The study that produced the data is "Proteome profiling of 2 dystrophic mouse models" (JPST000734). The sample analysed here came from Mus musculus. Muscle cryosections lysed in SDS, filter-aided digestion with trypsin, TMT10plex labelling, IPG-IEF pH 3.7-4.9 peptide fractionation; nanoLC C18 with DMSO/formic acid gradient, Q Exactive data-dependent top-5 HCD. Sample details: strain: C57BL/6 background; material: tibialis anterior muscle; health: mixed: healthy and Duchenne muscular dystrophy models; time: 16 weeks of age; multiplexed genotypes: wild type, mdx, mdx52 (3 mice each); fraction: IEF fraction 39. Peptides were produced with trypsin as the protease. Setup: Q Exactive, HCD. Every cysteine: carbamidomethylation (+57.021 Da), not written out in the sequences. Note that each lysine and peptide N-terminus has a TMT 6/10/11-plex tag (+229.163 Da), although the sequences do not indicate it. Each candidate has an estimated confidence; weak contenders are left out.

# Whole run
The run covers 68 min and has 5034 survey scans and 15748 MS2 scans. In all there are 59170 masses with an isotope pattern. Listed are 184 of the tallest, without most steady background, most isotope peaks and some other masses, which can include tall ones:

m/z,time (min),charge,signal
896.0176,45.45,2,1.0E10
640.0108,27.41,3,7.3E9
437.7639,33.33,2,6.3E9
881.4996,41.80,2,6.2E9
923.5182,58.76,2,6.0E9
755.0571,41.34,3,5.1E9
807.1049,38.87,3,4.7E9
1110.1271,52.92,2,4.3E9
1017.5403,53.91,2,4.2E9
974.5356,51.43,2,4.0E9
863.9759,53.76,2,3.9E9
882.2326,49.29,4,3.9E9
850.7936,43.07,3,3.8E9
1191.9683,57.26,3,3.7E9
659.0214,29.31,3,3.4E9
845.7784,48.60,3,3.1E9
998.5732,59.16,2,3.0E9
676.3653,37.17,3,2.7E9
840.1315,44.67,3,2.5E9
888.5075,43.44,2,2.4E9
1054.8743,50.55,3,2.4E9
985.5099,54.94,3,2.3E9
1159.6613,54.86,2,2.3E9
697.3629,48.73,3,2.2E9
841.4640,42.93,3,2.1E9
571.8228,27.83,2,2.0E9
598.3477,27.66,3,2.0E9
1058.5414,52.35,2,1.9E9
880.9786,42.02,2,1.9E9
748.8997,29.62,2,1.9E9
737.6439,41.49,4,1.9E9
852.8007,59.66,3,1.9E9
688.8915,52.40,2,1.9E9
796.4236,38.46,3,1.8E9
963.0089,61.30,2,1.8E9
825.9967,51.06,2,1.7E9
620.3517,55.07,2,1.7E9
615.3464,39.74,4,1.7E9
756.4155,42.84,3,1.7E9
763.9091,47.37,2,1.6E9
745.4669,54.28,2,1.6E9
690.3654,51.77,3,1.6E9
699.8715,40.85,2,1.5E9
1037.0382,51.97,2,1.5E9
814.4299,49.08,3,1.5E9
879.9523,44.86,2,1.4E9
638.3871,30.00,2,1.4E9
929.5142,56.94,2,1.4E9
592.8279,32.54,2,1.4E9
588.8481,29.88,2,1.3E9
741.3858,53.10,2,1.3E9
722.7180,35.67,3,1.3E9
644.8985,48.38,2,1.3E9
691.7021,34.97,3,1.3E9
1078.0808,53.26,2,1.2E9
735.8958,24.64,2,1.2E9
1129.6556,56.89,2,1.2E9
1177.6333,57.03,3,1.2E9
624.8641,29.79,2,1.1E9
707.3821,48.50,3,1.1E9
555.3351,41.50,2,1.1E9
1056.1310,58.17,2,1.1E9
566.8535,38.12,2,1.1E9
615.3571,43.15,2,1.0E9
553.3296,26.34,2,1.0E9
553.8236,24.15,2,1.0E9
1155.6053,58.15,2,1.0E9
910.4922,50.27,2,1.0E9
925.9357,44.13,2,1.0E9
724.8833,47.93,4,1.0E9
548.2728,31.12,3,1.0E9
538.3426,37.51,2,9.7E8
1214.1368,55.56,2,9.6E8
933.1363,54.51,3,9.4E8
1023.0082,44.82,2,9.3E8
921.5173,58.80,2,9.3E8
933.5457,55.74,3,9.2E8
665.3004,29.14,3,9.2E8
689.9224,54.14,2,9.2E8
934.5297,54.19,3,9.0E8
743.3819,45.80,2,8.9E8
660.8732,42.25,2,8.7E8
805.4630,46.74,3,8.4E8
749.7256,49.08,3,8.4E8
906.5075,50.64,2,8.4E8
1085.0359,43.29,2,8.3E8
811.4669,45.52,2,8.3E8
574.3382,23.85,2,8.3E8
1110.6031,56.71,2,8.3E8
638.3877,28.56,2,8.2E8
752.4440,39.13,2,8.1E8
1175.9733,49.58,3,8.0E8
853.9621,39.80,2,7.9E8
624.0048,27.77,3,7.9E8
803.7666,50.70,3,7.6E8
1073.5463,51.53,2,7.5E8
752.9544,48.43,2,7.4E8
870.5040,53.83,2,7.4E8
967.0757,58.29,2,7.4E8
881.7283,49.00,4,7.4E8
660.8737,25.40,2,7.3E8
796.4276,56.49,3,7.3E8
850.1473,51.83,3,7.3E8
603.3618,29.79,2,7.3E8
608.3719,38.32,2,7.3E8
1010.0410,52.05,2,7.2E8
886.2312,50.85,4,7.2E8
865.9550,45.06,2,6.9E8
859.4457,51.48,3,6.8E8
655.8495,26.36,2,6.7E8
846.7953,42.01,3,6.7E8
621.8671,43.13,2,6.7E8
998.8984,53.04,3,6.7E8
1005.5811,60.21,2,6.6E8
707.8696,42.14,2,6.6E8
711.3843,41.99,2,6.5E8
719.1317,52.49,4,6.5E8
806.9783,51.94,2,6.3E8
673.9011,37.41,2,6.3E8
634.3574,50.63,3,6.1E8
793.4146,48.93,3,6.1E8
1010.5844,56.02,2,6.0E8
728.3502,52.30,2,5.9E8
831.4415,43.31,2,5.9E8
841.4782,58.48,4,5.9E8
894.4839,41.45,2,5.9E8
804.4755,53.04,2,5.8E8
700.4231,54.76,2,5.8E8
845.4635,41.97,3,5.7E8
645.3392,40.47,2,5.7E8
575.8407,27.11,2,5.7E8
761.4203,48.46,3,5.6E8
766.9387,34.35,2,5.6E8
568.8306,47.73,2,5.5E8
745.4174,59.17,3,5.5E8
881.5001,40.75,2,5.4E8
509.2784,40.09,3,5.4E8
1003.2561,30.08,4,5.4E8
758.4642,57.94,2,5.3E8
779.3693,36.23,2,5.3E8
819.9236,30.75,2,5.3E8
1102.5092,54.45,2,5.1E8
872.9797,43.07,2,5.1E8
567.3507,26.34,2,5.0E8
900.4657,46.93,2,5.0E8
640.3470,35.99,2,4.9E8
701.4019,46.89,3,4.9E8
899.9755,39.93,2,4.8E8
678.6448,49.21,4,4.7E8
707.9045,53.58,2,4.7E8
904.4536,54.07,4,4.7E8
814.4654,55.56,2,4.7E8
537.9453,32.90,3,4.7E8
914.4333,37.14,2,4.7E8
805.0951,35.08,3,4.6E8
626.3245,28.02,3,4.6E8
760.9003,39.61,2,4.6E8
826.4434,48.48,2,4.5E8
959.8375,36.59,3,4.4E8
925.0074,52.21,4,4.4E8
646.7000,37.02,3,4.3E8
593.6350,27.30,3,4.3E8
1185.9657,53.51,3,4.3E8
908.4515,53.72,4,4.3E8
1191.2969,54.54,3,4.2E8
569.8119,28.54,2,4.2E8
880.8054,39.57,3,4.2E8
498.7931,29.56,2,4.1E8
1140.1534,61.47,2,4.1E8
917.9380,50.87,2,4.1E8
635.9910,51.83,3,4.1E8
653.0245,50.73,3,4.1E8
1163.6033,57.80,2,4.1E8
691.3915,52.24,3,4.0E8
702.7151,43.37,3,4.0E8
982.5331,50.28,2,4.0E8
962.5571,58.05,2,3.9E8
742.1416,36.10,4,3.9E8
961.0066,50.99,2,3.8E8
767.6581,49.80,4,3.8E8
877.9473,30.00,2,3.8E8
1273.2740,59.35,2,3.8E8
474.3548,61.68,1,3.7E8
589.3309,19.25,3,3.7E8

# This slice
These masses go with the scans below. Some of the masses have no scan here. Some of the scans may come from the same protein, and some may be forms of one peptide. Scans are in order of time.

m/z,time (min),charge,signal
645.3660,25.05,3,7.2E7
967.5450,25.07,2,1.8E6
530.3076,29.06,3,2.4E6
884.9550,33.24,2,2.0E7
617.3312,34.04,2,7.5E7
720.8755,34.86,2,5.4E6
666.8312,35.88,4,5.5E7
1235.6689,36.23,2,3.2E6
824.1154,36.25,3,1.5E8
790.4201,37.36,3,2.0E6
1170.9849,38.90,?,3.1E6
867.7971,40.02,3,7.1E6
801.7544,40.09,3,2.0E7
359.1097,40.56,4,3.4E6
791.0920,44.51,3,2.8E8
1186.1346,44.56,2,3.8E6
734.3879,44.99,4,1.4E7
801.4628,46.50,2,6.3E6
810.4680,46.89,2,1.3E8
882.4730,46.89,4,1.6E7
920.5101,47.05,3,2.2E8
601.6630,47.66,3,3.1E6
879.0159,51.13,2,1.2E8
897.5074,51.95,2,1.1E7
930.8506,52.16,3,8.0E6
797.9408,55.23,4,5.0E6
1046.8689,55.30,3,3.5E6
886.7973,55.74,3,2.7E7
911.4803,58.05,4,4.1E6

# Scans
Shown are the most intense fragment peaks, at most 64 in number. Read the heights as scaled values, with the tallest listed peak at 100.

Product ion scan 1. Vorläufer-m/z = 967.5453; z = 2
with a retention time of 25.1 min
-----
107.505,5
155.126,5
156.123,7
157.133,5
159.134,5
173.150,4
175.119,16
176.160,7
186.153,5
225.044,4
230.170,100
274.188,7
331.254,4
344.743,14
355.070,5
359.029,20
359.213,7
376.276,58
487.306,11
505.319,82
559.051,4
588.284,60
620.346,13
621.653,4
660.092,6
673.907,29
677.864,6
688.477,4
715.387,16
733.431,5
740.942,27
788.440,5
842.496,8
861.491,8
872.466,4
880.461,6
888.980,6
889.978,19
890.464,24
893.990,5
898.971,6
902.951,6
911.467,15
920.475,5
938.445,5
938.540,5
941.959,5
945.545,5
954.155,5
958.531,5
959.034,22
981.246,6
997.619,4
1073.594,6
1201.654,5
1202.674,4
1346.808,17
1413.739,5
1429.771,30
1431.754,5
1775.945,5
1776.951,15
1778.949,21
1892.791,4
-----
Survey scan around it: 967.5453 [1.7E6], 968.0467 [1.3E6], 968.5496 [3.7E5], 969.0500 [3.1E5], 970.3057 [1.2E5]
Identified fragments:
m/z 376.276: y(1)
m/z 505.319: y(2)
m/z 620.346: y(3)
m/z 733.431: y(4)
m/z 861.491: y(5)
m/z 1346.808: y(7)
m/z 673.907: y(7)++
m/z 788.440: y(9)++
m/z 359.213: b(1)
m/z 588.284: b(3)
m/z 945.545: b(4)
m/z 1073.594: b(5)
m/z 1201.654: b(6)
m/z 1429.771: b(8)
m/z 715.387: b(8)++
m/z 487.306: y(2)-H2O
m/z 958.531: precursor-H2O++
m/z 959.034: precursor-NH3++
m/z 230.170: intact tag
Call: ENDKQQLDEK - 0.99
From: Myosin-4 (Myh4, Q5SX39) (or a close relative)

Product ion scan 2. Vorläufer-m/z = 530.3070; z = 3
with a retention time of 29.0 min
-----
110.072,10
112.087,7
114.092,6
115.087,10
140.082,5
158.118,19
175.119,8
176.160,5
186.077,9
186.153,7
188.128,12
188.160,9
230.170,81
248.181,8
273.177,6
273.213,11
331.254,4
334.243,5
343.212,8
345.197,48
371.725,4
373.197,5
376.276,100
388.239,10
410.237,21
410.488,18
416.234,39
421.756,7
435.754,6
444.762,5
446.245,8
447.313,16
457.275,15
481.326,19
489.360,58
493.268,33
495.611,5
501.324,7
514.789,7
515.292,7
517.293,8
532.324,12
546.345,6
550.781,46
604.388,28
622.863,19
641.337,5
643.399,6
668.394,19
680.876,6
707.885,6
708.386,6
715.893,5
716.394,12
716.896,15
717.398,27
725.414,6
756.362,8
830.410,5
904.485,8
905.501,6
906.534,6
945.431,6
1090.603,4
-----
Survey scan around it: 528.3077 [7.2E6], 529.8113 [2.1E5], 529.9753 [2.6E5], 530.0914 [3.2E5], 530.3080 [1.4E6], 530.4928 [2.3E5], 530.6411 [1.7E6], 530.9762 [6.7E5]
Identified fragments:
m/z 376.276: y(1)
m/z 489.360: y(2)
m/z 604.388: y(3)
m/z 622.863: y(9)++
m/z 345.197: b(1)
m/z 416.234: b(2)
m/z 343.212: b(4)++
m/z 371.725: b(5)++
m/z 435.754: b(6)++
m/z 493.268: b(7)++
m/z 550.781: b(8)++
m/z 668.394: b(4)-NH3
m/z 725.414: b(5)-NH3
m/z 388.239: a(2)
m/z 501.324: a(3)
m/z 112.087: immonium R-NH3
m/z 230.170: intact tag
Call: DALRGQDDLK - 0.99
From: Myosin-4 (Myh4, Q5SX39)

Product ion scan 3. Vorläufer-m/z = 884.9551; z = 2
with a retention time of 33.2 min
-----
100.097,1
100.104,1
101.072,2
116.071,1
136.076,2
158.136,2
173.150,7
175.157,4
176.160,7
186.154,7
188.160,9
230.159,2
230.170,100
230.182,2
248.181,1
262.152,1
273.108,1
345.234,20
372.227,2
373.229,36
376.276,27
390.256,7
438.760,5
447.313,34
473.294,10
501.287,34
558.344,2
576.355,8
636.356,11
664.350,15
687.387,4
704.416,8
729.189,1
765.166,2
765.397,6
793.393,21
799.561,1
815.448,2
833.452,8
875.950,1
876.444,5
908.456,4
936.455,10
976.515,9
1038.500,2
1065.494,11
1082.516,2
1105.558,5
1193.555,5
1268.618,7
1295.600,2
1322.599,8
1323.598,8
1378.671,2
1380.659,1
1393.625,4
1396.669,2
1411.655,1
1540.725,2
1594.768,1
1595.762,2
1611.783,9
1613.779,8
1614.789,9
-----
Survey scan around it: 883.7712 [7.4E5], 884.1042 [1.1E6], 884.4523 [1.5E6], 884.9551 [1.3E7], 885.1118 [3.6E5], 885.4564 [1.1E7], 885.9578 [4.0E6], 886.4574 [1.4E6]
Identified fragments:
m/z 376.276: y(1)
m/z 447.313: y(2)
m/z 576.355: y(3)
m/z 704.416: y(4)
m/z 833.452: y(5)
m/z 976.515: y(6)
m/z 1105.558: y(7)
m/z 1268.618: y(8)
m/z 1396.669: y(9)
m/z 373.229: b(1)
m/z 501.287: b(2)
m/z 664.350: b(3)
m/z 793.393: b(4)
m/z 936.455: b(5)
m/z 1065.494: b(6)
m/z 1193.555: b(7)
m/z 1322.599: b(8)
m/z 1393.625: b(9)
m/z 558.344: y(3)-H2O
m/z 687.387: y(4)-NH3
m/z 815.448: y(5)-H2O
m/z 1378.671: y(9)-H2O
m/z 345.234: a(1)
m/z 473.294: a(2)
m/z 636.356: a(3)
m/z 765.397: a(4)
m/z 908.456: a(5)
m/z 875.950: precursor-H2O++
m/z 876.444: precursor-NH3++
m/z 273.108: int. EE[+14.0157]
m/z 101.072: immonium Q
m/z 136.076: immonium Y
m/z 230.170: intact tag
m/z 1323.598: b(8) iso1
Call: E[+14.0157]QYEE[+14.0157]EQEAK - 0.90
From: Myosin-4 (Myh4, Q5SX39) (or a close relative)

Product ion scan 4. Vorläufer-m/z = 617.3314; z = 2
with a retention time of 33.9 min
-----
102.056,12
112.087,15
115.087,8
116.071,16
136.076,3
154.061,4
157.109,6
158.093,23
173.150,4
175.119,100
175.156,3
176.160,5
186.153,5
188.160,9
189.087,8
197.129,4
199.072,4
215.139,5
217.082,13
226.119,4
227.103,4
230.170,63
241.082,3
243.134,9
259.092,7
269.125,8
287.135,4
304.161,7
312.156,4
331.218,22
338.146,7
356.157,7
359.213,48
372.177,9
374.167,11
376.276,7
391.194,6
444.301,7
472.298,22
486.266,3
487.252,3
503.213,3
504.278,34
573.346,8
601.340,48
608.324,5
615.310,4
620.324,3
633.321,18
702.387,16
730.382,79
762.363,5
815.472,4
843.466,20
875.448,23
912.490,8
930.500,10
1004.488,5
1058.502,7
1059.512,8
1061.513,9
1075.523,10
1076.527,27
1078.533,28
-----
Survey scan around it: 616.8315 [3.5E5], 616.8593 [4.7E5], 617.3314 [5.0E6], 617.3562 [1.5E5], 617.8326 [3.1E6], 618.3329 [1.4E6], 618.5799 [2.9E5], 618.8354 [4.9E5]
Identified fragments:
m/z 175.119: y(1)
m/z 304.161: y(2)
m/z 391.194: y(3)
m/z 504.278: y(4)
m/z 633.321: y(5)
m/z 762.363: y(6)
m/z 875.448: y(7)
m/z 359.213: b(1)
m/z 472.298: b(2)
m/z 601.340: b(3)
m/z 730.382: b(4)
m/z 843.466: b(5)
m/z 930.500: b(6)
m/z 157.109: y(1)-H2O
m/z 158.093: y(1)-NH3
m/z 287.135: y(2)-NH3
m/z 374.167: y(3)-NH3
m/z 486.266: y(4)-H2O
m/z 487.252: y(4)-NH3
m/z 615.310: y(5)-H2O
m/z 912.490: b(6)-H2O
m/z 331.218: a(1)
m/z 444.301: a(2)
m/z 573.346: a(3)
m/z 702.387: a(4)
m/z 815.472: a(5)
m/z 608.324: precursor-H2O++
m/z 189.087: int. SE-CO
m/z 199.072: int. SE-H2O
m/z 215.139: int. LE-CO
m/z 217.082: int. SE
m/z 241.082: int. EE-H2O
m/z 243.134: int. LE
m/z 259.092: int. EE
m/z 372.177: int. LEE
m/z 102.056: immonium E
m/z 112.087: immonium R-NH3
m/z 230.170: intact tag
Call: ELEEISER - 0.50; else ELEELSER - 0.50
These differ only by I and L, which have the same mass.
From: Myosin-4 (Myh4, Q5SX39) (or a close relative)

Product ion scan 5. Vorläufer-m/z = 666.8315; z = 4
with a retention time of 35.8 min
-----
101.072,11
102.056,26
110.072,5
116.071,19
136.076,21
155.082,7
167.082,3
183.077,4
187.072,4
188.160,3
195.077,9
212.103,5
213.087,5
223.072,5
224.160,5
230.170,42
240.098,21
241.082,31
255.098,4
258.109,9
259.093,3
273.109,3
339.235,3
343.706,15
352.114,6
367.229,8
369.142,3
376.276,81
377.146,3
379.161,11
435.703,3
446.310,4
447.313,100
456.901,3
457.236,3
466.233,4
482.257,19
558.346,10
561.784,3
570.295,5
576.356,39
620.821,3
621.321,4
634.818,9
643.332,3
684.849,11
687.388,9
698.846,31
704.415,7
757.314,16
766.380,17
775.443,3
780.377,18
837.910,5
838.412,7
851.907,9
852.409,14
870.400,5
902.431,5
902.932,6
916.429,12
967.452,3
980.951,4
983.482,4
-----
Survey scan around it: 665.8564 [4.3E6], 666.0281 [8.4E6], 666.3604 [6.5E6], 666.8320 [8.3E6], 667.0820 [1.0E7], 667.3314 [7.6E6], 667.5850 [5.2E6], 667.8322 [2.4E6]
Against scan 3, this peptide measures about 895.40 Da heavier. The peaks in common include scan 3's y(1), y(2), y(3) and y(4).
Identified fragments:
m/z 376.276: y(1)
m/z 447.313: y(2)
m/z 224.160: y(2)++
m/z 576.356: y(3)
m/z 704.415: y(4)
m/z 367.229: b(1)
m/z 482.257: b(2)
m/z 757.314: b(4)
m/z 379.161: b(4)++
m/z 870.400: b(5)
m/z 435.703: b(5)++
m/z 983.482: b(6)
m/z 570.295: b(7)++
m/z 634.818: b(8)++
m/z 698.846: b(9)++
m/z 466.233: b(9)+++
m/z 780.377: b(10)++
m/z 851.907: b(11)++
m/z 916.429: b(12)++
m/z 980.951: b(13)++
m/z 558.346: y(3)-H2O
m/z 687.388: y(4)-NH3
m/z 343.706: y(4)-H2O++
m/z 561.784: b(7)-NH3++
m/z 339.235: a(1)
m/z 240.098: int. EQ-H2O
m/z 241.082: int. EE-H2O
m/z 255.098: int. E[+14.0157]E-H2O
m/z 258.109: int. EQ
m/z 259.093: int. EE
m/z 273.109: int. E[+14.0157]E
m/z 101.072: immonium Q
m/z 102.056: immonium E
m/z 110.072: immonium H
m/z 136.076: immonium Y
m/z 230.170: intact tag
m/z 852.409: b(11)++ iso1
Call: HDCDLLREQYE[+14.0157]EEQEAK - 0.80; else HDCDLLREQYEE[+14.0157]EQEAK - 0.05; else something unlisted - 0.15
Too few site-determining ions to place the modification firmly.
From: Myosin-4 (Myh4, Q5SX39) (or a close relative)

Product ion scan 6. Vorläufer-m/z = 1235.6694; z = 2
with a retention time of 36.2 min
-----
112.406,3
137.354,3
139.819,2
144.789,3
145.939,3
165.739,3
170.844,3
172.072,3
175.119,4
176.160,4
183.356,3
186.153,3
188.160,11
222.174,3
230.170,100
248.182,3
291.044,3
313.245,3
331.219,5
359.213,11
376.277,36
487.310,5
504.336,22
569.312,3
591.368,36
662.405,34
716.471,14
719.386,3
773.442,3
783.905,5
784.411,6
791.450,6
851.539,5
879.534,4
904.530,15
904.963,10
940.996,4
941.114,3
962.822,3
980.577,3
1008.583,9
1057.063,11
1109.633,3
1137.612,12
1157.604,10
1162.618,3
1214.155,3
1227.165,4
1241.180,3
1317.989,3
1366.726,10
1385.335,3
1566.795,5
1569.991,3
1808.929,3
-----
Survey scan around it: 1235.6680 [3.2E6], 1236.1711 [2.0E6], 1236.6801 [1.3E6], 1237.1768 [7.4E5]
Identified fragments:
m/z 376.277: y(1)
m/z 504.336: y(2)
m/z 591.368: y(3)
m/z 662.405: y(4)
m/z 791.450: y(5)
m/z 904.530: y(6)
m/z 359.213: b(1)
m/z 716.471: b(2)
m/z 879.534: b(3)
m/z 1008.583: b(4)
m/z 1137.612: b(5)
m/z 1366.726: b(7)
m/z 719.386: b(8)++
m/z 1566.795: b(9)
m/z 783.905: b(9)++
m/z 1808.929: b(11)
m/z 904.963: b(11)++
m/z 487.310: y(2)-NH3
m/z 773.442: y(5)-H2O
m/z 331.219: a(1)
m/z 851.539: a(3)
m/z 980.577: a(4)
m/z 1227.165: precursor-NH3++
m/z 230.170: intact tag
m/z 784.411: b(9)++ iso1
Call: Q[+0.9840]KYEETQAELEASQK - 0.99
From: Myosin-4 (Myh4, Q5SX39)

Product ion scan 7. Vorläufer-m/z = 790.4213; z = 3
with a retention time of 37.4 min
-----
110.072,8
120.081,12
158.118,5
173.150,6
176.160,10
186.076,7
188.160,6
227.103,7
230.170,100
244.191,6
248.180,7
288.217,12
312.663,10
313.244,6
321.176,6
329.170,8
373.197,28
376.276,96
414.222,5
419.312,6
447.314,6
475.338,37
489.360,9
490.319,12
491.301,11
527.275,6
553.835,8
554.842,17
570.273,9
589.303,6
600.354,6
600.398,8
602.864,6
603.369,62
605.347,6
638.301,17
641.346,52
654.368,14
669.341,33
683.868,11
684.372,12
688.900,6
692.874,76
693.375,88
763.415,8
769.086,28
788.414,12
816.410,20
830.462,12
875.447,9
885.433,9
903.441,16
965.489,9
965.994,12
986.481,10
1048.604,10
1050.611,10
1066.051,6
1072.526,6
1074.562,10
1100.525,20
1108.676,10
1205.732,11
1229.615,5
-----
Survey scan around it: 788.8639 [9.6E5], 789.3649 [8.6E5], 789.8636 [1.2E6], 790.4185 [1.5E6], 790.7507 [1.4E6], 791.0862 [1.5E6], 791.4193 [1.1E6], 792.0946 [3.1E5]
Identified fragments:
m/z 376.276: y(1)
m/z 491.301: y(2)
m/z 654.368: y(3)
m/z 1108.676: y(5)
m/z 554.842: y(5)++
m/z 1205.732: y(6)
m/z 603.369: y(6)++
m/z 570.273: b(3)
m/z 669.341: b(4)
m/z 816.410: b(5)
m/z 903.441: b(6)
m/z 885.433: b(6)-H2O
m/z 986.481: b(7)-CH4SO
m/z 1100.525: b(8)-CH4SO
m/z 414.222: a(2)
m/z 641.346: a(4)
m/z 788.414: a(5)
m/z 875.447: a(6)
m/z 769.086: precursor-CH4SO+++
m/z 830.462: int. PPKYD
m/z 120.081: immonium F
m/z 230.170: intact tag
Call: DD[-18.0106]QVFSM[+15.9949]NPPKYDK - 0.45; else D[-18.0106]DQVFSM[+15.9949]NPPKYDK - 0.45
Too few site-determining ions to place the modification firmly.
From: Myosin-4 (Myh4, Q5SX39)

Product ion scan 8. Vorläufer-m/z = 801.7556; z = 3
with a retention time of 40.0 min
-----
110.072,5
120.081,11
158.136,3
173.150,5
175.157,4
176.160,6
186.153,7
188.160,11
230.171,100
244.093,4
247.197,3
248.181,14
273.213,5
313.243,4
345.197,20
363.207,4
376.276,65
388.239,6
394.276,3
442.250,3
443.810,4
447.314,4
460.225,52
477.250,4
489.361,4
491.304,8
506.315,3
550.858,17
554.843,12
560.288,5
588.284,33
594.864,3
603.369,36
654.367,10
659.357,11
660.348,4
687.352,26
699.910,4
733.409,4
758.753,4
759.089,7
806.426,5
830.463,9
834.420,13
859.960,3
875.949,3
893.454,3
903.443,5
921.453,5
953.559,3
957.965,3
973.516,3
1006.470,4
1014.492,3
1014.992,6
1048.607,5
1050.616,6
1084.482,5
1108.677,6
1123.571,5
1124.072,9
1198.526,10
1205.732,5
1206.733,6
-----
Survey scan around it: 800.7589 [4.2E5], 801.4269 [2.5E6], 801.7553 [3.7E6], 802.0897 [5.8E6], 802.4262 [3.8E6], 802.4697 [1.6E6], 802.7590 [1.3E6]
Identified fragments:
m/z 376.276: y(1)
m/z 491.304: y(2)
m/z 654.367: y(3)
m/z 506.315: y(4)++
m/z 1108.677: y(5)
m/z 554.843: y(5)++
m/z 1205.732: y(6)
m/z 603.369: y(6)++
m/z 345.197: b(1)
m/z 460.225: b(2)
m/z 588.284: b(3)
m/z 687.352: b(4)
m/z 834.420: b(5)
m/z 921.453: b(6)
m/z 1084.482: b(7)
m/z 1198.526: b(8)
m/z 1014.492: b(13)++
m/z 903.443: b(6)-H2O
m/z 560.288: a(3)
m/z 659.357: a(4)
m/z 806.426: a(5)
m/z 893.454: a(6)
m/z 244.093: int. DQ
m/z 733.409: int. PKYD
m/z 830.463: int. PPKYD
m/z 120.081: immonium F
m/z 230.171: intact tag
m/z 1014.992: b(13)++ iso1
m/z 1206.733: y(6) iso1
Call: DDQVFSM[+31.9898]NPPKYDK - 0.90
From: Myosin-4 (Myh4, Q5SX39)

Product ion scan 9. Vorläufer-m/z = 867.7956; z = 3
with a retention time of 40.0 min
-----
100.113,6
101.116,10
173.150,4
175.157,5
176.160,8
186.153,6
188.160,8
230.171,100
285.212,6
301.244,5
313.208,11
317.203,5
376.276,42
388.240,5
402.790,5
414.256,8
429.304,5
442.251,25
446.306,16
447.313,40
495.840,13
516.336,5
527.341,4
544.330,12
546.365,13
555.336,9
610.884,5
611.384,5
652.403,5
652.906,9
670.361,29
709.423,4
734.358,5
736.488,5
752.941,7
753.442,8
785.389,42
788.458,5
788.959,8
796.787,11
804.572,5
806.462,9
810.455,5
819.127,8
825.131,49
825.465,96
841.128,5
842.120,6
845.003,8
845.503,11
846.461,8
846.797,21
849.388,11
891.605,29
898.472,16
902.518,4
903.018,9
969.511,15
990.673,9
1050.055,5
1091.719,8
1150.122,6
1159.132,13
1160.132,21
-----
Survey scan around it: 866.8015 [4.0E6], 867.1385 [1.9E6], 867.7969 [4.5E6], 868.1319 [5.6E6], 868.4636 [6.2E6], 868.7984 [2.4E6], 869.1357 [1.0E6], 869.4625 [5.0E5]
Identified fragments:
m/z 376.276: y(1)
m/z 447.313: y(2)
m/z 804.572: y(3)
m/z 402.790: y(3)++
m/z 891.605: y(4)
m/z 446.306: y(4)++
m/z 990.673: y(5)
m/z 495.840: y(5)++
m/z 1091.719: y(6)
m/z 546.365: y(6)++
m/z 610.884: y(7)++
m/z 734.358: b(4)
m/z 849.388: b(5)
m/z 429.304: y(2)-H2O
m/z 442.251: b(2)-CH4SO
m/z 555.336: b(3)-CH4SO
m/z 670.361: b(4)-CH4SO
m/z 785.389: b(5)-CH4SO
m/z 898.472: b(6)-CH4SO
m/z 969.511: b(7)-CH4SO
m/z 846.461: precursor-CH4SO+++
m/z 516.336: int. SKA
m/z 230.171: intact tag
m/z 611.384: y(7)++ iso1
m/z 846.797: precursor-CH4SO+++ iso1
Call: M[+15.9949]EIDDLASNM[+15.9949]ETVSKAK - 0.99
From: Myosin-4 (Myh4, Q5SX39)

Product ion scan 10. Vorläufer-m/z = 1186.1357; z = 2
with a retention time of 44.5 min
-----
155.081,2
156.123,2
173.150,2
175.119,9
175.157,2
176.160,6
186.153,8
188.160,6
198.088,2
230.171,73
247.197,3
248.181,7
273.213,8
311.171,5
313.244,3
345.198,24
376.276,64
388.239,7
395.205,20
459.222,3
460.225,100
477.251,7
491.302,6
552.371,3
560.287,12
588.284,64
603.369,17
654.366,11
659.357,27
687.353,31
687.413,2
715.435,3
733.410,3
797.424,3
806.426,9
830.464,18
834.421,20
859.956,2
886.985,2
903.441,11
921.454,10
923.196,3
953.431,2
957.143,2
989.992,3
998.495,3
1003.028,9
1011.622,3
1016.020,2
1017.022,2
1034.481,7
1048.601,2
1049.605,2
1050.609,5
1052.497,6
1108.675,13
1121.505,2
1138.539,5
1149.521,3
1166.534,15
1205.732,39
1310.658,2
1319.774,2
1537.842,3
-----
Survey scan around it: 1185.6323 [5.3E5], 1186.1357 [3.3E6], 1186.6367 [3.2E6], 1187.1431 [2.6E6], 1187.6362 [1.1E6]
Relative to scan 8, the neutral mass is about 31.99 Da lighter. The peaks in common include scan 8's b(4), b(5), b(6), y(1), y(2), y(3), y(5) and y(6). Shifted by that mass, divided by the ion's charge: scan 8's b(7) to 1052.497, b(8) to 1166.534, b(13)++ to 998.495.
Identified fragments:
m/z 376.276: y(1)
m/z 491.302: y(2)
m/z 654.366: y(3)
m/z 1011.622: y(4)
m/z 1108.675: y(5)
m/z 1205.732: y(6)
m/z 1319.774: y(7)
m/z 1537.842: y(9)
m/z 345.198: b(1)
m/z 460.225: b(2)
m/z 588.284: b(3)
m/z 687.353: b(4)
m/z 834.421: b(5)
m/z 921.454: b(6)
m/z 1052.497: b(7)
m/z 1166.534: b(8)
m/z 998.495: b(13)++
m/z 903.441: b(6)-H2O
m/z 1034.481: b(7)-H2O
m/z 989.992: b(13)-NH3++
m/z 560.287: a(3)
m/z 659.357: a(4)
m/z 806.426: a(5)
m/z 1138.539: a(8)
m/z 552.371: int. PPK
m/z 715.435: int. PPKY
m/z 733.410: int. PKYD
m/z 830.464: int. PPKYD
m/z 230.171: intact tag
Call: DDQVFSMNPPKYDK - 0.99
From: Myosin-4 (Myh4, Q5SX39)

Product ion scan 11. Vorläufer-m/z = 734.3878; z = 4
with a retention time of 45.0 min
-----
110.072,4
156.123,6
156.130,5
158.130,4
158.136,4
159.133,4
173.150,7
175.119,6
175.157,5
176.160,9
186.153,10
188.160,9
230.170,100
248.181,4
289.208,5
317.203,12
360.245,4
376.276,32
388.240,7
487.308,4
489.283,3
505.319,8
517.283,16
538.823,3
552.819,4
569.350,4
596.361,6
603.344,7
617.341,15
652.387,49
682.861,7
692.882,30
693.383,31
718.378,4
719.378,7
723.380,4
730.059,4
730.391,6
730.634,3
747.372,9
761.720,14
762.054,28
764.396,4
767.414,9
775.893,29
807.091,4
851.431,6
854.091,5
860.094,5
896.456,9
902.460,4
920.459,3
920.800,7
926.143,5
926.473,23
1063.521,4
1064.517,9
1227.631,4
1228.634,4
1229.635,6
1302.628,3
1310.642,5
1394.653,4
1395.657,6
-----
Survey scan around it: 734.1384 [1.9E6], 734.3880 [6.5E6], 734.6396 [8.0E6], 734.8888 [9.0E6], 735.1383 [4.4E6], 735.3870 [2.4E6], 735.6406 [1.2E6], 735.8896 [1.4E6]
Identified fragments:
m/z 376.276: y(1)
m/z 505.319: y(2)
m/z 652.387: y(3)
m/z 767.414: y(4)
m/z 896.456: y(5)
m/z 692.882: y(7)++
m/z 851.431: y(10)++
m/z 730.059: y(12)+++
m/z 317.203: b(1)
m/z 388.240: b(2)
m/z 517.283: b(3)
m/z 747.372: b(5)
m/z 552.819: b(6)++
m/z 617.341: b(7)++
m/z 682.861: b(8)++
m/z 718.378: b(9)++
m/z 775.893: b(10)++
m/z 723.380: b(13)+++
m/z 761.720: b(14)+++
m/z 487.308: y(2)-H2O
m/z 289.208: a(1)
m/z 360.245: a(2)
m/z 489.283: a(3)
m/z 719.378: a(5)
m/z 230.170: intact tag
m/z 693.383: y(7)++ iso1
m/z 730.391: y(12)+++ iso1
m/z 762.054: b(14)+++ iso1
Call: SAETEKEMAN[+0.9840]MKEDFEK - 0.99
From: Myosin-4 (Myh4, Q5SX39)

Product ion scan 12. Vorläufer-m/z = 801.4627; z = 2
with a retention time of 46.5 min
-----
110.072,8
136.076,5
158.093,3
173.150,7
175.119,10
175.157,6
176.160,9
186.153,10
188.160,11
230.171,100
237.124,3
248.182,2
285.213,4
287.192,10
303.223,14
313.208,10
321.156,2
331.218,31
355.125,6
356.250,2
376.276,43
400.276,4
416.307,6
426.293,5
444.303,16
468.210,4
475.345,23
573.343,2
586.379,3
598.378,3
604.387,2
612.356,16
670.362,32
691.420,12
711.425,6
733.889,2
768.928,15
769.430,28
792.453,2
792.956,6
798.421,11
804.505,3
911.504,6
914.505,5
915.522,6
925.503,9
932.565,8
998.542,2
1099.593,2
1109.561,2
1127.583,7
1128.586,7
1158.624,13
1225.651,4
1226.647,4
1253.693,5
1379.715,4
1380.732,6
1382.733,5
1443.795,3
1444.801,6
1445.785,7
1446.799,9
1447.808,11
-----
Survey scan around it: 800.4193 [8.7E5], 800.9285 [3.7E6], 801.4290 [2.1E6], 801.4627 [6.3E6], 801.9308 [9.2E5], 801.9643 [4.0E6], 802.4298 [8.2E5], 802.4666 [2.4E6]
Identified fragments:
m/z 376.276: y(1)
m/z 475.345: y(2)
m/z 604.387: y(3)
m/z 691.420: y(4)
m/z 804.505: y(5)
m/z 932.565: y(6)
m/z 1158.624: y(8)
m/z 331.218: b(1)
m/z 444.303: b(2)
m/z 573.343: b(3)
m/z 670.362: b(4)
m/z 798.421: b(5)
m/z 911.504: b(6)
m/z 998.542: b(7)
m/z 1127.583: b(8)
m/z 1226.647: b(9)
m/z 586.379: y(3)-H2O
m/z 1253.693: y(9)-H2O
m/z 426.293: b(2)-H2O
m/z 1109.561: b(8)-H2O
m/z 303.223: a(1)
m/z 416.307: a(2)
m/z 792.453: precursor-H2O++
m/z 792.956: precursor-NH3++
m/z 355.125: int. ED[-18.0106]Q
m/z 468.210: int. LED[-18.0106]Q
m/z 230.171: intact tag
m/z 1128.586: b(8) iso1
Call: TLED[-18.0106]QLSEVK - 0.90
From: Myosin-4 (Myh4, Q5SX39)

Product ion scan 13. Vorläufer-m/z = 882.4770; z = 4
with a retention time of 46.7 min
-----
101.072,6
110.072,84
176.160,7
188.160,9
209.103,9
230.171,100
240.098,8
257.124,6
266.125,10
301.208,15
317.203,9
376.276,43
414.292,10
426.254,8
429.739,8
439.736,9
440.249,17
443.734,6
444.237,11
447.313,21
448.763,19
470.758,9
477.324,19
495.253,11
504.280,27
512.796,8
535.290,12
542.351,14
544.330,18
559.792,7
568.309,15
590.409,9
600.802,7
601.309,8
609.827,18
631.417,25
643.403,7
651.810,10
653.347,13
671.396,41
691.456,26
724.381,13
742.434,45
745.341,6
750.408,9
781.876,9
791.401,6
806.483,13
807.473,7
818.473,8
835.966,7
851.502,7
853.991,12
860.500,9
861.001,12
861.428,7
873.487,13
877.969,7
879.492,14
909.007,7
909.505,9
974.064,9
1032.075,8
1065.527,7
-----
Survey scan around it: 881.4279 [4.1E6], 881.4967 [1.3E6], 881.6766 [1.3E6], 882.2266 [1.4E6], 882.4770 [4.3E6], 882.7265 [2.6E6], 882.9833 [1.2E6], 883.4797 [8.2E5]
Identified fragments:
m/z 376.276: y(1)
m/z 477.324: y(2)
m/z 590.409: y(3)
m/z 691.456: y(4)
m/z 806.483: y(5)
m/z 818.473: y(10)++
m/z 853.991: y(11)++
m/z 1032.075: y(14)++
m/z 301.208: b(1)
m/z 414.292: b(2)
m/z 542.351: b(3)
m/z 671.396: b(4)
m/z 742.434: b(5)
m/z 879.492: b(6)
m/z 440.249: b(6)++
m/z 504.280: b(7)++
m/z 568.309: b(8)++
m/z 909.007: y(12)-H2O++
m/z 909.505: y(12)-NH3++
m/z 559.792: b(8)-NH3++
m/z 609.827: b(9)-H2O++
m/z 724.381: b(11)-NH3++
m/z 643.403: a(4)
m/z 851.502: a(6)
m/z 877.969: precursor-H2O++++
m/z 209.103: int. AH
m/z 257.124: int. QQ
m/z 266.125: int. HQ
m/z 101.072: immonium Q
m/z 110.072: immonium H
m/z 230.171: intact tag
Call: ALQEAHQQTLDDLQAEEDKVN[+0.9840]TLTK - 0.95
From: Myosin-4 (Myh4, Q5SX39) (or a close relative)

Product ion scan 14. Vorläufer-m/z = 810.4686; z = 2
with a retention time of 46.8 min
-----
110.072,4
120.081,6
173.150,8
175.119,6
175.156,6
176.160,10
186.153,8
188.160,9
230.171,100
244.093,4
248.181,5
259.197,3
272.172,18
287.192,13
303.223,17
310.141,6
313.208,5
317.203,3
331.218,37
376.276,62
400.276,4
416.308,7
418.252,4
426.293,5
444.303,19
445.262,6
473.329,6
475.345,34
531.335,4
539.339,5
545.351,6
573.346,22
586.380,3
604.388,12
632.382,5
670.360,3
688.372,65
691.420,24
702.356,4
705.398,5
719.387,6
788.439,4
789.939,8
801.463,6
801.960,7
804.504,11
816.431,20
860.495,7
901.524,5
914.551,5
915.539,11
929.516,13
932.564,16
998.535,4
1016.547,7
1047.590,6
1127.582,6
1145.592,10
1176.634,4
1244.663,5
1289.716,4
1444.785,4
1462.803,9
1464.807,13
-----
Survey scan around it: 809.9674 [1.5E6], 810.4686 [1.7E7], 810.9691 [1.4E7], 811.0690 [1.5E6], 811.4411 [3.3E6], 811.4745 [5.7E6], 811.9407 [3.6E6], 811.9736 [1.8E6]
Against scan 12, this peptide measures about 18.01 Da heavier. Shared peaks include scan 12's b(2), b(3), y(1), y(2), y(3), y(4), y(5) and y(6). Moved by the same mass: scan 12's b(4) to 688.372, b(5) to 816.431, b(6) to 929.516, b(7) to 1016.547, b(8) to 1145.592.
Identified fragments:
m/z 376.276: y(1)
m/z 475.345: y(2)
m/z 604.388: y(3)
m/z 691.420: y(4)
m/z 804.504: y(5)
m/z 932.564: y(6)
m/z 1047.590: y(7)
m/z 1176.634: y(8)
m/z 1289.716: y(9)
m/z 331.218: b(1)
m/z 444.303: b(2)
m/z 573.346: b(3)
m/z 688.372: b(4)
m/z 816.431: b(5)
m/z 929.516: b(6)
m/z 1016.547: b(7)
m/z 1145.592: b(8)
m/z 1244.663: b(9)
m/z 586.380: y(3)-H2O
m/z 914.551: y(6)-H2O
m/z 915.539: y(6)-NH3
m/z 426.293: b(2)-H2O
m/z 670.360: b(4)-H2O
m/z 998.535: b(7)-H2O
m/z 1127.582: b(8)-H2O
m/z 303.223: a(1)
m/z 416.308: a(2)
m/z 545.351: a(3)
m/z 788.439: a(5)
m/z 901.524: a(6)
m/z 801.463: precursor-H2O++
m/z 801.960: precursor-NH3++
m/z 244.093: int. DQ
m/z 230.171: intact tag
Call: TLEDQLSEVK - 0.99
From: Myosin-4 (Myh4, Q5SX39)

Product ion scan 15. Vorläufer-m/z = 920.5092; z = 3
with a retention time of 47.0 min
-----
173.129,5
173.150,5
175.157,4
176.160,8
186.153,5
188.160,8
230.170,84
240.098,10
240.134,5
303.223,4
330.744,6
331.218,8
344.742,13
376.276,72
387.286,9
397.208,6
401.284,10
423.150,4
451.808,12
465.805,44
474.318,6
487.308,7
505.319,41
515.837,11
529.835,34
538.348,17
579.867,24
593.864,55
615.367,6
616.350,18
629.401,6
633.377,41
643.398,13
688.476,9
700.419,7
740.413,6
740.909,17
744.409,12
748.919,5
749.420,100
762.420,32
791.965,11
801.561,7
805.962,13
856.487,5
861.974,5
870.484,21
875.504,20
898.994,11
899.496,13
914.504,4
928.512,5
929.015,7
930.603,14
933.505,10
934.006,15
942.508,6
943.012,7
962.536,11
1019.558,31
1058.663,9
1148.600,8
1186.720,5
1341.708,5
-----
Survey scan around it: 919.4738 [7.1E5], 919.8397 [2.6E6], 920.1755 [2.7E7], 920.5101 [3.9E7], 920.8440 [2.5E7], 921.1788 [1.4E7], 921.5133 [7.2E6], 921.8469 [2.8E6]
Identified fragments: nothing assigned
Call: unassigned

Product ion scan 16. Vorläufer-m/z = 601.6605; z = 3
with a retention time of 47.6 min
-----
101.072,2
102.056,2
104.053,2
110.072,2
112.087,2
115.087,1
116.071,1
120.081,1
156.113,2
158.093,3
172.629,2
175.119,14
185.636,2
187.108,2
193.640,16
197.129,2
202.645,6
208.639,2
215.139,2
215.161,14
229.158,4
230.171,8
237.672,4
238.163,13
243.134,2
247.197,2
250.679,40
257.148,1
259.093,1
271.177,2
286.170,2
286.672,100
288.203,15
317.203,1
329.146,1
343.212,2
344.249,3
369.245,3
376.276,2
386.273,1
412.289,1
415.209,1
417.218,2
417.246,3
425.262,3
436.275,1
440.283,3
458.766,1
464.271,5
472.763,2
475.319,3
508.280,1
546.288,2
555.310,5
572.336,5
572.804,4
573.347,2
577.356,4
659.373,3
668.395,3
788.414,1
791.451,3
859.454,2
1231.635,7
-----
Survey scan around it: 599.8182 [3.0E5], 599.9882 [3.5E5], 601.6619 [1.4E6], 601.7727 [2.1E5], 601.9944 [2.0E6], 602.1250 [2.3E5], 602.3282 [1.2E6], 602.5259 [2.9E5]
Identified fragments:
m/z 175.119: y(1)
m/z 288.203: y(2)
m/z 417.246: y(3)
m/z 546.288: y(4)
m/z 659.373: y(5)
m/z 788.414: y(6)
m/z 859.454: y(7)
m/z 1231.635: y(10)
m/z 386.273: b(1)
m/z 193.640: b(1)++
m/z 229.158: b(2)++
m/z 572.336: b(3)
m/z 286.672: b(3)++
m/z 343.212: b(4)++
m/z 472.763: b(6)++
m/z 508.280: b(7)++
m/z 572.804: b(8)++
m/z 158.093: y(1)-NH3
m/z 271.177: y(2)-NH3
m/z 440.283: b(2)-NH3
m/z 555.310: b(3)-NH3
m/z 668.395: b(4)-NH3
m/z 215.139: int. EI-CO
m/z 243.134: int. EI
m/z 259.093: int. EE
m/z 329.146: int. QAE
m/z 101.072: immonium Q
m/z 102.056: immonium E
m/z 104.053: immonium M
m/z 112.087: immonium R-NH3
m/z 230.171: intact tag
Call: RAN[+0.9840]LMQAEIEELR - 0.99
From: Myosin-4 (Myh4, Q5SX39)

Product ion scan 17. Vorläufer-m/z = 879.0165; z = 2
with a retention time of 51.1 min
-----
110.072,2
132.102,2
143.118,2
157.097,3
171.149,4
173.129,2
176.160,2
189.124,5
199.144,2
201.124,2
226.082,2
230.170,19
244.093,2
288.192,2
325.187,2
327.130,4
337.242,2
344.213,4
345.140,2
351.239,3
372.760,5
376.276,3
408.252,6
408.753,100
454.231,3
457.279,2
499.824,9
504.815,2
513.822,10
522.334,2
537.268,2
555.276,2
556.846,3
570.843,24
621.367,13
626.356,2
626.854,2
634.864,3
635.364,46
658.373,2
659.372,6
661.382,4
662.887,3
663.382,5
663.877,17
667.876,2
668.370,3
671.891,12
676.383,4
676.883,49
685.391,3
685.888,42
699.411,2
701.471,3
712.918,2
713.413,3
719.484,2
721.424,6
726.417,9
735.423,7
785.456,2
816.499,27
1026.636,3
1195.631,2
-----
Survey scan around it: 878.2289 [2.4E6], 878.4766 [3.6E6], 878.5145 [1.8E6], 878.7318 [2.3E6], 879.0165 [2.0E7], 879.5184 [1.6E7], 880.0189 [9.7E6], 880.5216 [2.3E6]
Identified fragments:
m/z 132.102: y(1)
m/z 189.124: y(2)
m/z 288.192: y(3)
m/z 344.213: b(1)
m/z 701.471: b(2)
m/z 816.499: b(3)
m/z 1026.636: b(5)
m/z 570.843: b(6)++
m/z 635.364: b(7)++
m/z 685.888: b(8)++
m/z 735.423: b(9)++
m/z 626.356: b(7)-H2O++
m/z 626.854: b(7)-NH3++
m/z 676.883: b(8)-H2O++
m/z 726.417: b(9)-H2O++
m/z 157.097: int. VG
m/z 171.149: int. VV-CO
m/z 173.129: int. TV-CO
m/z 199.144: int. VV
m/z 201.124: int. TV
m/z 226.082: int. NE-H2O
m/z 244.093: int. NE
m/z 325.187: int. PLN
m/z 327.130: int. NET-H2O
m/z 345.140: int. NET
m/z 454.231: int. PLNE
m/z 555.276: int. PLNET
m/z 230.170: intact tag
Call: NKDPLNETVVGL - 0.99
From: Myosin-4 (Myh4, Q5SX39) (or a close relative)

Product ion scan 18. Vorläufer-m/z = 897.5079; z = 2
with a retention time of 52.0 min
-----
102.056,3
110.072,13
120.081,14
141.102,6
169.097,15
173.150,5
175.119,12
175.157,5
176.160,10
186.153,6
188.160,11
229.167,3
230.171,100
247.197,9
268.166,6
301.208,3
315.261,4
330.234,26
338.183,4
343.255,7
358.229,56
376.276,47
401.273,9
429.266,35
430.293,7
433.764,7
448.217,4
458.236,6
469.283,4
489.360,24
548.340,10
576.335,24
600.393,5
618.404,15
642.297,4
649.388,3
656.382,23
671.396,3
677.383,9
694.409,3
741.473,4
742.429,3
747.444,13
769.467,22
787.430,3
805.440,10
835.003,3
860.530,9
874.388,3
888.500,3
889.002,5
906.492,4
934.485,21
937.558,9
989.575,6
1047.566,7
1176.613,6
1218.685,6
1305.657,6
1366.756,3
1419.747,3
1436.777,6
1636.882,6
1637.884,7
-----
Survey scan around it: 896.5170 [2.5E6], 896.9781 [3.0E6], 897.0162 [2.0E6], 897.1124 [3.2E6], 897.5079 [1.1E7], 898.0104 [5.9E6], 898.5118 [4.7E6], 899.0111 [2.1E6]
Identified fragments:
m/z 376.276: y(1)
m/z 489.360: y(2)
m/z 618.404: y(3)
m/z 747.444: y(4)
m/z 860.530: y(5)
m/z 989.575: y(6)
m/z 1218.685: y(8)
m/z 1436.777: y(10)
m/z 358.229: b(1)
m/z 429.266: b(2)
m/z 576.335: b(3)
m/z 677.383: b(4)
m/z 805.440: b(5)
m/z 934.485: b(6)
m/z 1047.566: b(7)
m/z 1176.613: b(8)
m/z 1305.657: b(9)
m/z 600.393: y(3)-H2O
m/z 1419.747: y(10)-NH3
m/z 787.430: b(5)-H2O
m/z 330.234: a(1)
m/z 401.273: a(2)
m/z 548.340: a(3)
m/z 649.388: a(4)
m/z 906.492: a(6)
m/z 888.500: precursor-H2O++
m/z 889.002: precursor-NH3++
m/z 448.217: int. AFTQ
m/z 102.056: immonium E
m/z 120.081: immonium F
m/z 230.171: intact tag
Call: QAFTQQ[+0.9840]IEELK - 0.99
From: Myosin-4 (Myh4, Q5SX39) (or a close relative)

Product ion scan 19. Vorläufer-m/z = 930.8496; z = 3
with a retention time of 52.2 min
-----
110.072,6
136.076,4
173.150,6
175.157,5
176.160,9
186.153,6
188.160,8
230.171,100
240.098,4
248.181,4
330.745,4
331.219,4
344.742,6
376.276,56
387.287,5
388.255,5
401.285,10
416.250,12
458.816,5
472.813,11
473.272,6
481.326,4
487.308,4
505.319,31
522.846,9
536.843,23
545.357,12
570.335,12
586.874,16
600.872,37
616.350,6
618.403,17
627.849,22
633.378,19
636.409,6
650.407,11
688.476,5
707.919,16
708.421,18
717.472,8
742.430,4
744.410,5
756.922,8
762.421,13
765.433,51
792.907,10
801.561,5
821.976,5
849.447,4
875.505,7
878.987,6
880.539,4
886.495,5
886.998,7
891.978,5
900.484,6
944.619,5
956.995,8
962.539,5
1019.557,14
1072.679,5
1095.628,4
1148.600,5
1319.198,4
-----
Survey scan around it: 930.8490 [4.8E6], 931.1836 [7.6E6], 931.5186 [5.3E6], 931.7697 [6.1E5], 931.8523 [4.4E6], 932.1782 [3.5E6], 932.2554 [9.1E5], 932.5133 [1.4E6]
Identified fragments:
m/z 376.276: y(1)
m/z 505.319: y(2)
m/z 633.378: y(3)
m/z 762.421: y(4)
m/z 875.505: y(5)
m/z 962.539: y(6)
m/z 1019.557: y(7)
m/z 1148.600: y(8)
m/z 331.219: b(1)
m/z 688.476: b(2)
m/z 344.742: b(2)++
m/z 801.561: b(3)
m/z 401.285: b(3)++
m/z 944.619: b(4)
m/z 472.813: b(4)++
m/z 1072.679: b(5)
m/z 536.843: b(5)++
m/z 600.872: b(6)++
m/z 650.407: b(7)++
m/z 707.919: b(8)++
m/z 765.433: b(9)++
m/z 821.976: b(10)++
m/z 886.495: b(11)++
m/z 487.308: y(2)-H2O
m/z 616.350: y(3)-NH3
m/z 744.410: y(4)-H2O
m/z 756.922: b(9)-NH3++
m/z 230.171: intact tag
m/z 708.421: b(8)++ iso1
m/z 886.998: b(11)++ iso1
Call: TKLE[+14.0157]QQVDDLEGSLEQEK - 0.90
From: Myosin-4 (Myh4, Q5SX39) (or a close relative)

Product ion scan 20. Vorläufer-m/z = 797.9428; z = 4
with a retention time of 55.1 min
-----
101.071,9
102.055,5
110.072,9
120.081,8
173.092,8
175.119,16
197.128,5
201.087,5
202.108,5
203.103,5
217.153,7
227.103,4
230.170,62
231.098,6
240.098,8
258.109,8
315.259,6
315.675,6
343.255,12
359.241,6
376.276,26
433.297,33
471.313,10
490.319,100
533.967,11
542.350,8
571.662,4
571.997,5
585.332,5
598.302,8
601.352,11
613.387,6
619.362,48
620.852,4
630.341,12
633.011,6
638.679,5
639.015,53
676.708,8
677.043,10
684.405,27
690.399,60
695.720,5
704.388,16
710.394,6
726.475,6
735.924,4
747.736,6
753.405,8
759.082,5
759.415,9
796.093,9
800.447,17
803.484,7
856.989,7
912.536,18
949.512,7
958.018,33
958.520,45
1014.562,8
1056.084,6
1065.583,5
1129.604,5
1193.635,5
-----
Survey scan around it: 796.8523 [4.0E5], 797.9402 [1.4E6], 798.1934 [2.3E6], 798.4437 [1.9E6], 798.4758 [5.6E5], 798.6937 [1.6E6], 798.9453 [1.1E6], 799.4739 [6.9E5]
Identified fragments:
m/z 376.276: y(1)
m/z 433.297: y(2)
m/z 217.153: y(2)++
m/z 490.319: y(3)
m/z 619.362: y(4)
m/z 690.399: y(5)
m/z 803.484: y(6)
m/z 630.341: b(3)
m/z 315.675: b(3)++
m/z 735.924: b(8)++
m/z 800.447: b(9)++
m/z 533.967: b(9)+++
m/z 856.989: b(10)++
m/z 571.662: b(10)+++
m/z 958.018: b(12)++
m/z 639.015: b(12)+++
m/z 1014.562: b(13)++
m/z 676.708: b(13)+++
m/z 710.394: b(14)+++
m/z 1129.604: b(15)++
m/z 753.405: b(15)+++
m/z 1193.635: b(16)++
m/z 796.093: b(16)+++
m/z 601.352: y(4)-H2O
m/z 949.512: b(12)-NH3++
m/z 1056.084: b(14)-H2O++
m/z 173.092: int. AE-CO
m/z 201.087: int. AE
m/z 203.103: int. TE-CO
m/z 231.098: int. TE
m/z 240.098: int. QE-H2O
m/z 258.109: int. QE
m/z 101.071: immonium Q
m/z 102.055: immonium E
m/z 230.170: intact tag
m/z 571.997: b(10)+++ iso1
m/z 677.043: b(13)+++ iso1
m/z 958.520: b(12)++ iso1
Call: REN[+0.9840]KNLQQEISDLTEQIAEGGK - 0.95
From: Myosin-4 (Myh4, Q5SX39) (or a close relative)

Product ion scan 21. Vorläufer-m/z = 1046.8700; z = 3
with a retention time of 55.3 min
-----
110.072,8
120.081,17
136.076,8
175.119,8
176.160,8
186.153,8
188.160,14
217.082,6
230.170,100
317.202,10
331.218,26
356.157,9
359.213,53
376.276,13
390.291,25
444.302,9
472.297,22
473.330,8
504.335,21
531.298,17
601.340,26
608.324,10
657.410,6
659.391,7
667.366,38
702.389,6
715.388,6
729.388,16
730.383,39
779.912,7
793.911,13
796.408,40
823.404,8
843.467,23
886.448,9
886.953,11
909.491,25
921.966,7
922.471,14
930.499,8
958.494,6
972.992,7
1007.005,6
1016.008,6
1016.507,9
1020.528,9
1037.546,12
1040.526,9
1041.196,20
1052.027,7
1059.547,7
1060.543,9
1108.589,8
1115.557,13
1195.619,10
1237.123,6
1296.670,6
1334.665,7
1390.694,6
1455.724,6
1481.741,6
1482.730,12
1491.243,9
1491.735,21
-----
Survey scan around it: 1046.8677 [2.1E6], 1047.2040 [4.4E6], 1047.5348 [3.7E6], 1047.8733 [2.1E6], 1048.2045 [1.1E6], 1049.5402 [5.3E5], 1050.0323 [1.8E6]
Identified fragments:
m/z 376.276: y(1)
m/z 1481.741: y(12)
m/z 1040.526: y(17)++
m/z 1390.694: y(23)++
m/z 359.213: b(1)
m/z 472.297: b(2)
m/z 601.340: b(3)
m/z 730.383: b(4)
m/z 843.467: b(5)
m/z 930.499: b(6)
m/z 1059.547: b(7)
m/z 608.324: b(8)++
m/z 729.388: b(10)++
m/z 793.911: b(11)++
m/z 331.218: a(1)
m/z 444.302: a(2)
m/z 702.389: a(4)
m/z 1041.196: precursor-NH3+++
m/z 230.170: intact tag
m/z 1060.543: b(7) iso1
Call: ELEEISERLEEASGATSAQIEM[+15.9949]NK - 0.99
From: a variant or close relative of Myosin-4 (Myh4, Q5SX39)

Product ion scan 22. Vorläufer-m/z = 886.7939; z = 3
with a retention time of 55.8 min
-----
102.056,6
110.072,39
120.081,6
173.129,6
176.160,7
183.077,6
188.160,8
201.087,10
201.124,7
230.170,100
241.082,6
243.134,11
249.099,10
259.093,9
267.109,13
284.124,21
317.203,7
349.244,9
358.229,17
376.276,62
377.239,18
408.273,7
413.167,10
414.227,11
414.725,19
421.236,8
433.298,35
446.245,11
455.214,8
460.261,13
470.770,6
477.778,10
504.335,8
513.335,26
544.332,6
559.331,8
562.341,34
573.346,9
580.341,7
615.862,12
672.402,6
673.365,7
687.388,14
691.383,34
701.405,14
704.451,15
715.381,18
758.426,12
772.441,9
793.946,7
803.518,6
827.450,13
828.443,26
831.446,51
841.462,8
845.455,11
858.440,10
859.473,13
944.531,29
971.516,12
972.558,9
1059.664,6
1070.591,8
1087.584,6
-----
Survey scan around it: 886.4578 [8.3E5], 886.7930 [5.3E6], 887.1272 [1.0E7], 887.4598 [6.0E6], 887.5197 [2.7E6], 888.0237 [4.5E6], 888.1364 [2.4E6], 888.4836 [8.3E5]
Identified fragments:
m/z 376.276: y(1)
m/z 433.298: y(2)
m/z 562.341: y(3)
m/z 691.383: y(4)
m/z 828.443: y(5)
m/z 414.725: y(5)++
m/z 317.203: b(1)
m/z 460.261: b(2)
m/z 573.346: b(3)
m/z 701.405: b(4)
m/z 772.441: b(5)
m/z 859.473: b(6)
m/z 972.558: b(7)
m/z 544.332: y(3)-H2O
m/z 841.462: b(6)-H2O
m/z 102.056: immonium E
m/z 110.072: immonium H
m/z 230.170: intact tag
Call: SE[+14.0157]LQASLEEAEASLEHEEGK - 0.40; else SELQASLEEAEASLE[+14.0157]HEEGK - 0.35; else SELQASLEEAE[+14.0157]ASLEHEEGK - 0.05; else SELQASLEE[+14.0157]AEASLEHEEGK - 0.05; else something unlisted - 0.15
Too few site-determining ions to place the modification firmly.
From: Myosin-4 (Myh4, Q5SX39)

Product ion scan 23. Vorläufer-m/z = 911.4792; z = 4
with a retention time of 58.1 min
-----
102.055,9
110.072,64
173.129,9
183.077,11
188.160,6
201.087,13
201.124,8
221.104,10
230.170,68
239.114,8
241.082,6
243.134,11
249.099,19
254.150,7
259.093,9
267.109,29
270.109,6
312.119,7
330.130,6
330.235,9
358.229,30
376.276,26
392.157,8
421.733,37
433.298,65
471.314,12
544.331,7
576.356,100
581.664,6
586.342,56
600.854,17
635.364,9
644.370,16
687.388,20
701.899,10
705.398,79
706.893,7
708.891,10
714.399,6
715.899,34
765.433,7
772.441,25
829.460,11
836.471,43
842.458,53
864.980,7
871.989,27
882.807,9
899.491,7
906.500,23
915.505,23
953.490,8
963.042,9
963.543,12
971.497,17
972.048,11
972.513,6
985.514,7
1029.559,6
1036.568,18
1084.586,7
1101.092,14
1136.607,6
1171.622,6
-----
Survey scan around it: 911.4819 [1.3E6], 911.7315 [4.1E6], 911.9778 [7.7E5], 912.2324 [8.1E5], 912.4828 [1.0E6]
Identified fragments:
m/z 376.276: y(1)
m/z 433.298: y(2)
m/z 576.356: y(3)
m/z 705.398: y(4)
m/z 842.458: y(5)
m/z 421.733: y(5)++
m/z 971.497: y(6)
m/z 1084.586: y(7)
m/z 1171.622: y(8)
m/z 358.229: b(1)
m/z 471.314: b(2)
m/z 586.342: b(3)
m/z 714.399: b(4)
m/z 600.854: b(6)++
m/z 644.370: b(7)++
m/z 715.899: b(8)++
m/z 772.441: b(9)++
m/z 836.471: b(10)++
m/z 871.989: b(11)++
m/z 915.505: b(12)++
m/z 972.048: b(13)++
m/z 1036.568: b(14)++
m/z 1101.092: b(15)++
m/z 1136.607: b(16)++
m/z 687.388: y(4)-H2O
m/z 953.490: y(6)-H2O
m/z 635.364: b(7)-H2O++
m/z 706.893: b(8)-H2O++
m/z 906.500: b(12)-H2O++
m/z 963.042: b(13)-H2O++
m/z 330.235: a(1)
m/z 173.129: int. SL-CO
m/z 183.077: int. EA-H2O
m/z 201.087: int. EA
m/z 201.124: int. SL
m/z 239.114: int. EH-CO
m/z 241.082: int. EE-H2O
m/z 243.134: int. LE
m/z 249.099: int. EH-H2O
m/z 259.093: int. EE
m/z 267.109: int. EH
m/z 312.119: int. EEA-H2O
m/z 330.130: int. EEA
m/z 102.055: immonium E
m/z 110.072: immonium H
m/z 230.170: intact tag
m/z 963.543: b(13)-H2O++ iso1
Call: QIDQEKSE[+14.0157]LQASLEEAEASLEHEE[+14.0157]GK - 0.80; else something unlisted - 0.20
From: Myosin-4 (Myh4, Q5SX39), if the peptide is right

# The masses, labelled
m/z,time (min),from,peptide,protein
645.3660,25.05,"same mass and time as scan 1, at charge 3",ENDKQQLDEK,Myh4 (or a close relative)
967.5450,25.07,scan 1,ENDKQQLDEK,Myh4 (or a close relative)
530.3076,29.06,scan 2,DALRGQDDLK,Myh4
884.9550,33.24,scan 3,E[+14.0157]QYEE[+14.0157]EQEAK,Myh4 (or a close relative)
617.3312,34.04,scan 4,ELEEISER (I or L uncertain),Myh4 (or a close relative)
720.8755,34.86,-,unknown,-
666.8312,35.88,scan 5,HDCDLLREQYE[+14.0157]EEQEAK (site uncertain),Myh4 (or a close relative)
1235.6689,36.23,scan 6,Q[+0.9840]KYEETQAELEASQK,Myh4
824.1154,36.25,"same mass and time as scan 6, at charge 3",Q[+0.9840]KYEETQAELEASQK,Myh4
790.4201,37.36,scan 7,DD[-18.0106]QVFSM[+15.9949]NPPKYDK (site uncertain),Myh4
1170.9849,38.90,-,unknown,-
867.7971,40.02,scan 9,M[+15.9949]EIDDLASNM[+15.9949]ETVSKAK,Myh4
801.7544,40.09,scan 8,DDQVFSM[+31.9898]NPPKYDK,Myh4
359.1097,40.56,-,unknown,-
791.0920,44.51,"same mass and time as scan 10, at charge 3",DDQVFSMNPPKYDK,Myh4
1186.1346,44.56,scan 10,DDQVFSMNPPKYDK,Myh4
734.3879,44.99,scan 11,SAETEKEMAN[+0.9840]MKEDFEK,Myh4
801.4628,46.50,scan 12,TLED[-18.0106]QLSEVK,Myh4
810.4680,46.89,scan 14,TLEDQLSEVK,Myh4
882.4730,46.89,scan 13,ALQEAHQQTLDDLQAEEDKVN[+0.9840]TLTK,Myh4 (or a close relative)
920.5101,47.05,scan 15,unknown,-
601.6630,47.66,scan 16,RAN[+0.9840]LMQAEIEELR,Myh4
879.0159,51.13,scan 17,NKDPLNETVVGL,Myh4 (or a close relative)
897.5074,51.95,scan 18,QAFTQQ[+0.9840]IEELK,Myh4 (or a close relative)
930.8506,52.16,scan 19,TKLE[+14.0157]QQVDDLEGSLEQEK,Myh4 (or a close relative)
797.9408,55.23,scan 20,REN[+0.9840]KNLQQEISDLTEQIAEGGK,Myh4 (or a close relative)
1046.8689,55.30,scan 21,ELEEISERLEEASGATSAQIEM[+15.9949]NK,a variant or close relative of Myh4
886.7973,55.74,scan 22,SE[+14.0157]LQASLEEAEASLEHEEGK (site uncertain),Myh4
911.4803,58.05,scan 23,QIDQEKSE[+14.0157]LQASLEEAEASLEHEE[+14.0157]GK (uncertain),"Myh4, if the peptide is right"

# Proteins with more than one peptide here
- Scans 1, 2, 3, 4, 5, 6, 7, 8, 9, 10, 11, 12, 13, 14, 16, 17, 18, 19, 20, 21 and 22: 18 peptides of Myosin-4 (Myh4, Q5SX39) or of its close relatives. Scan 23 may belong here too.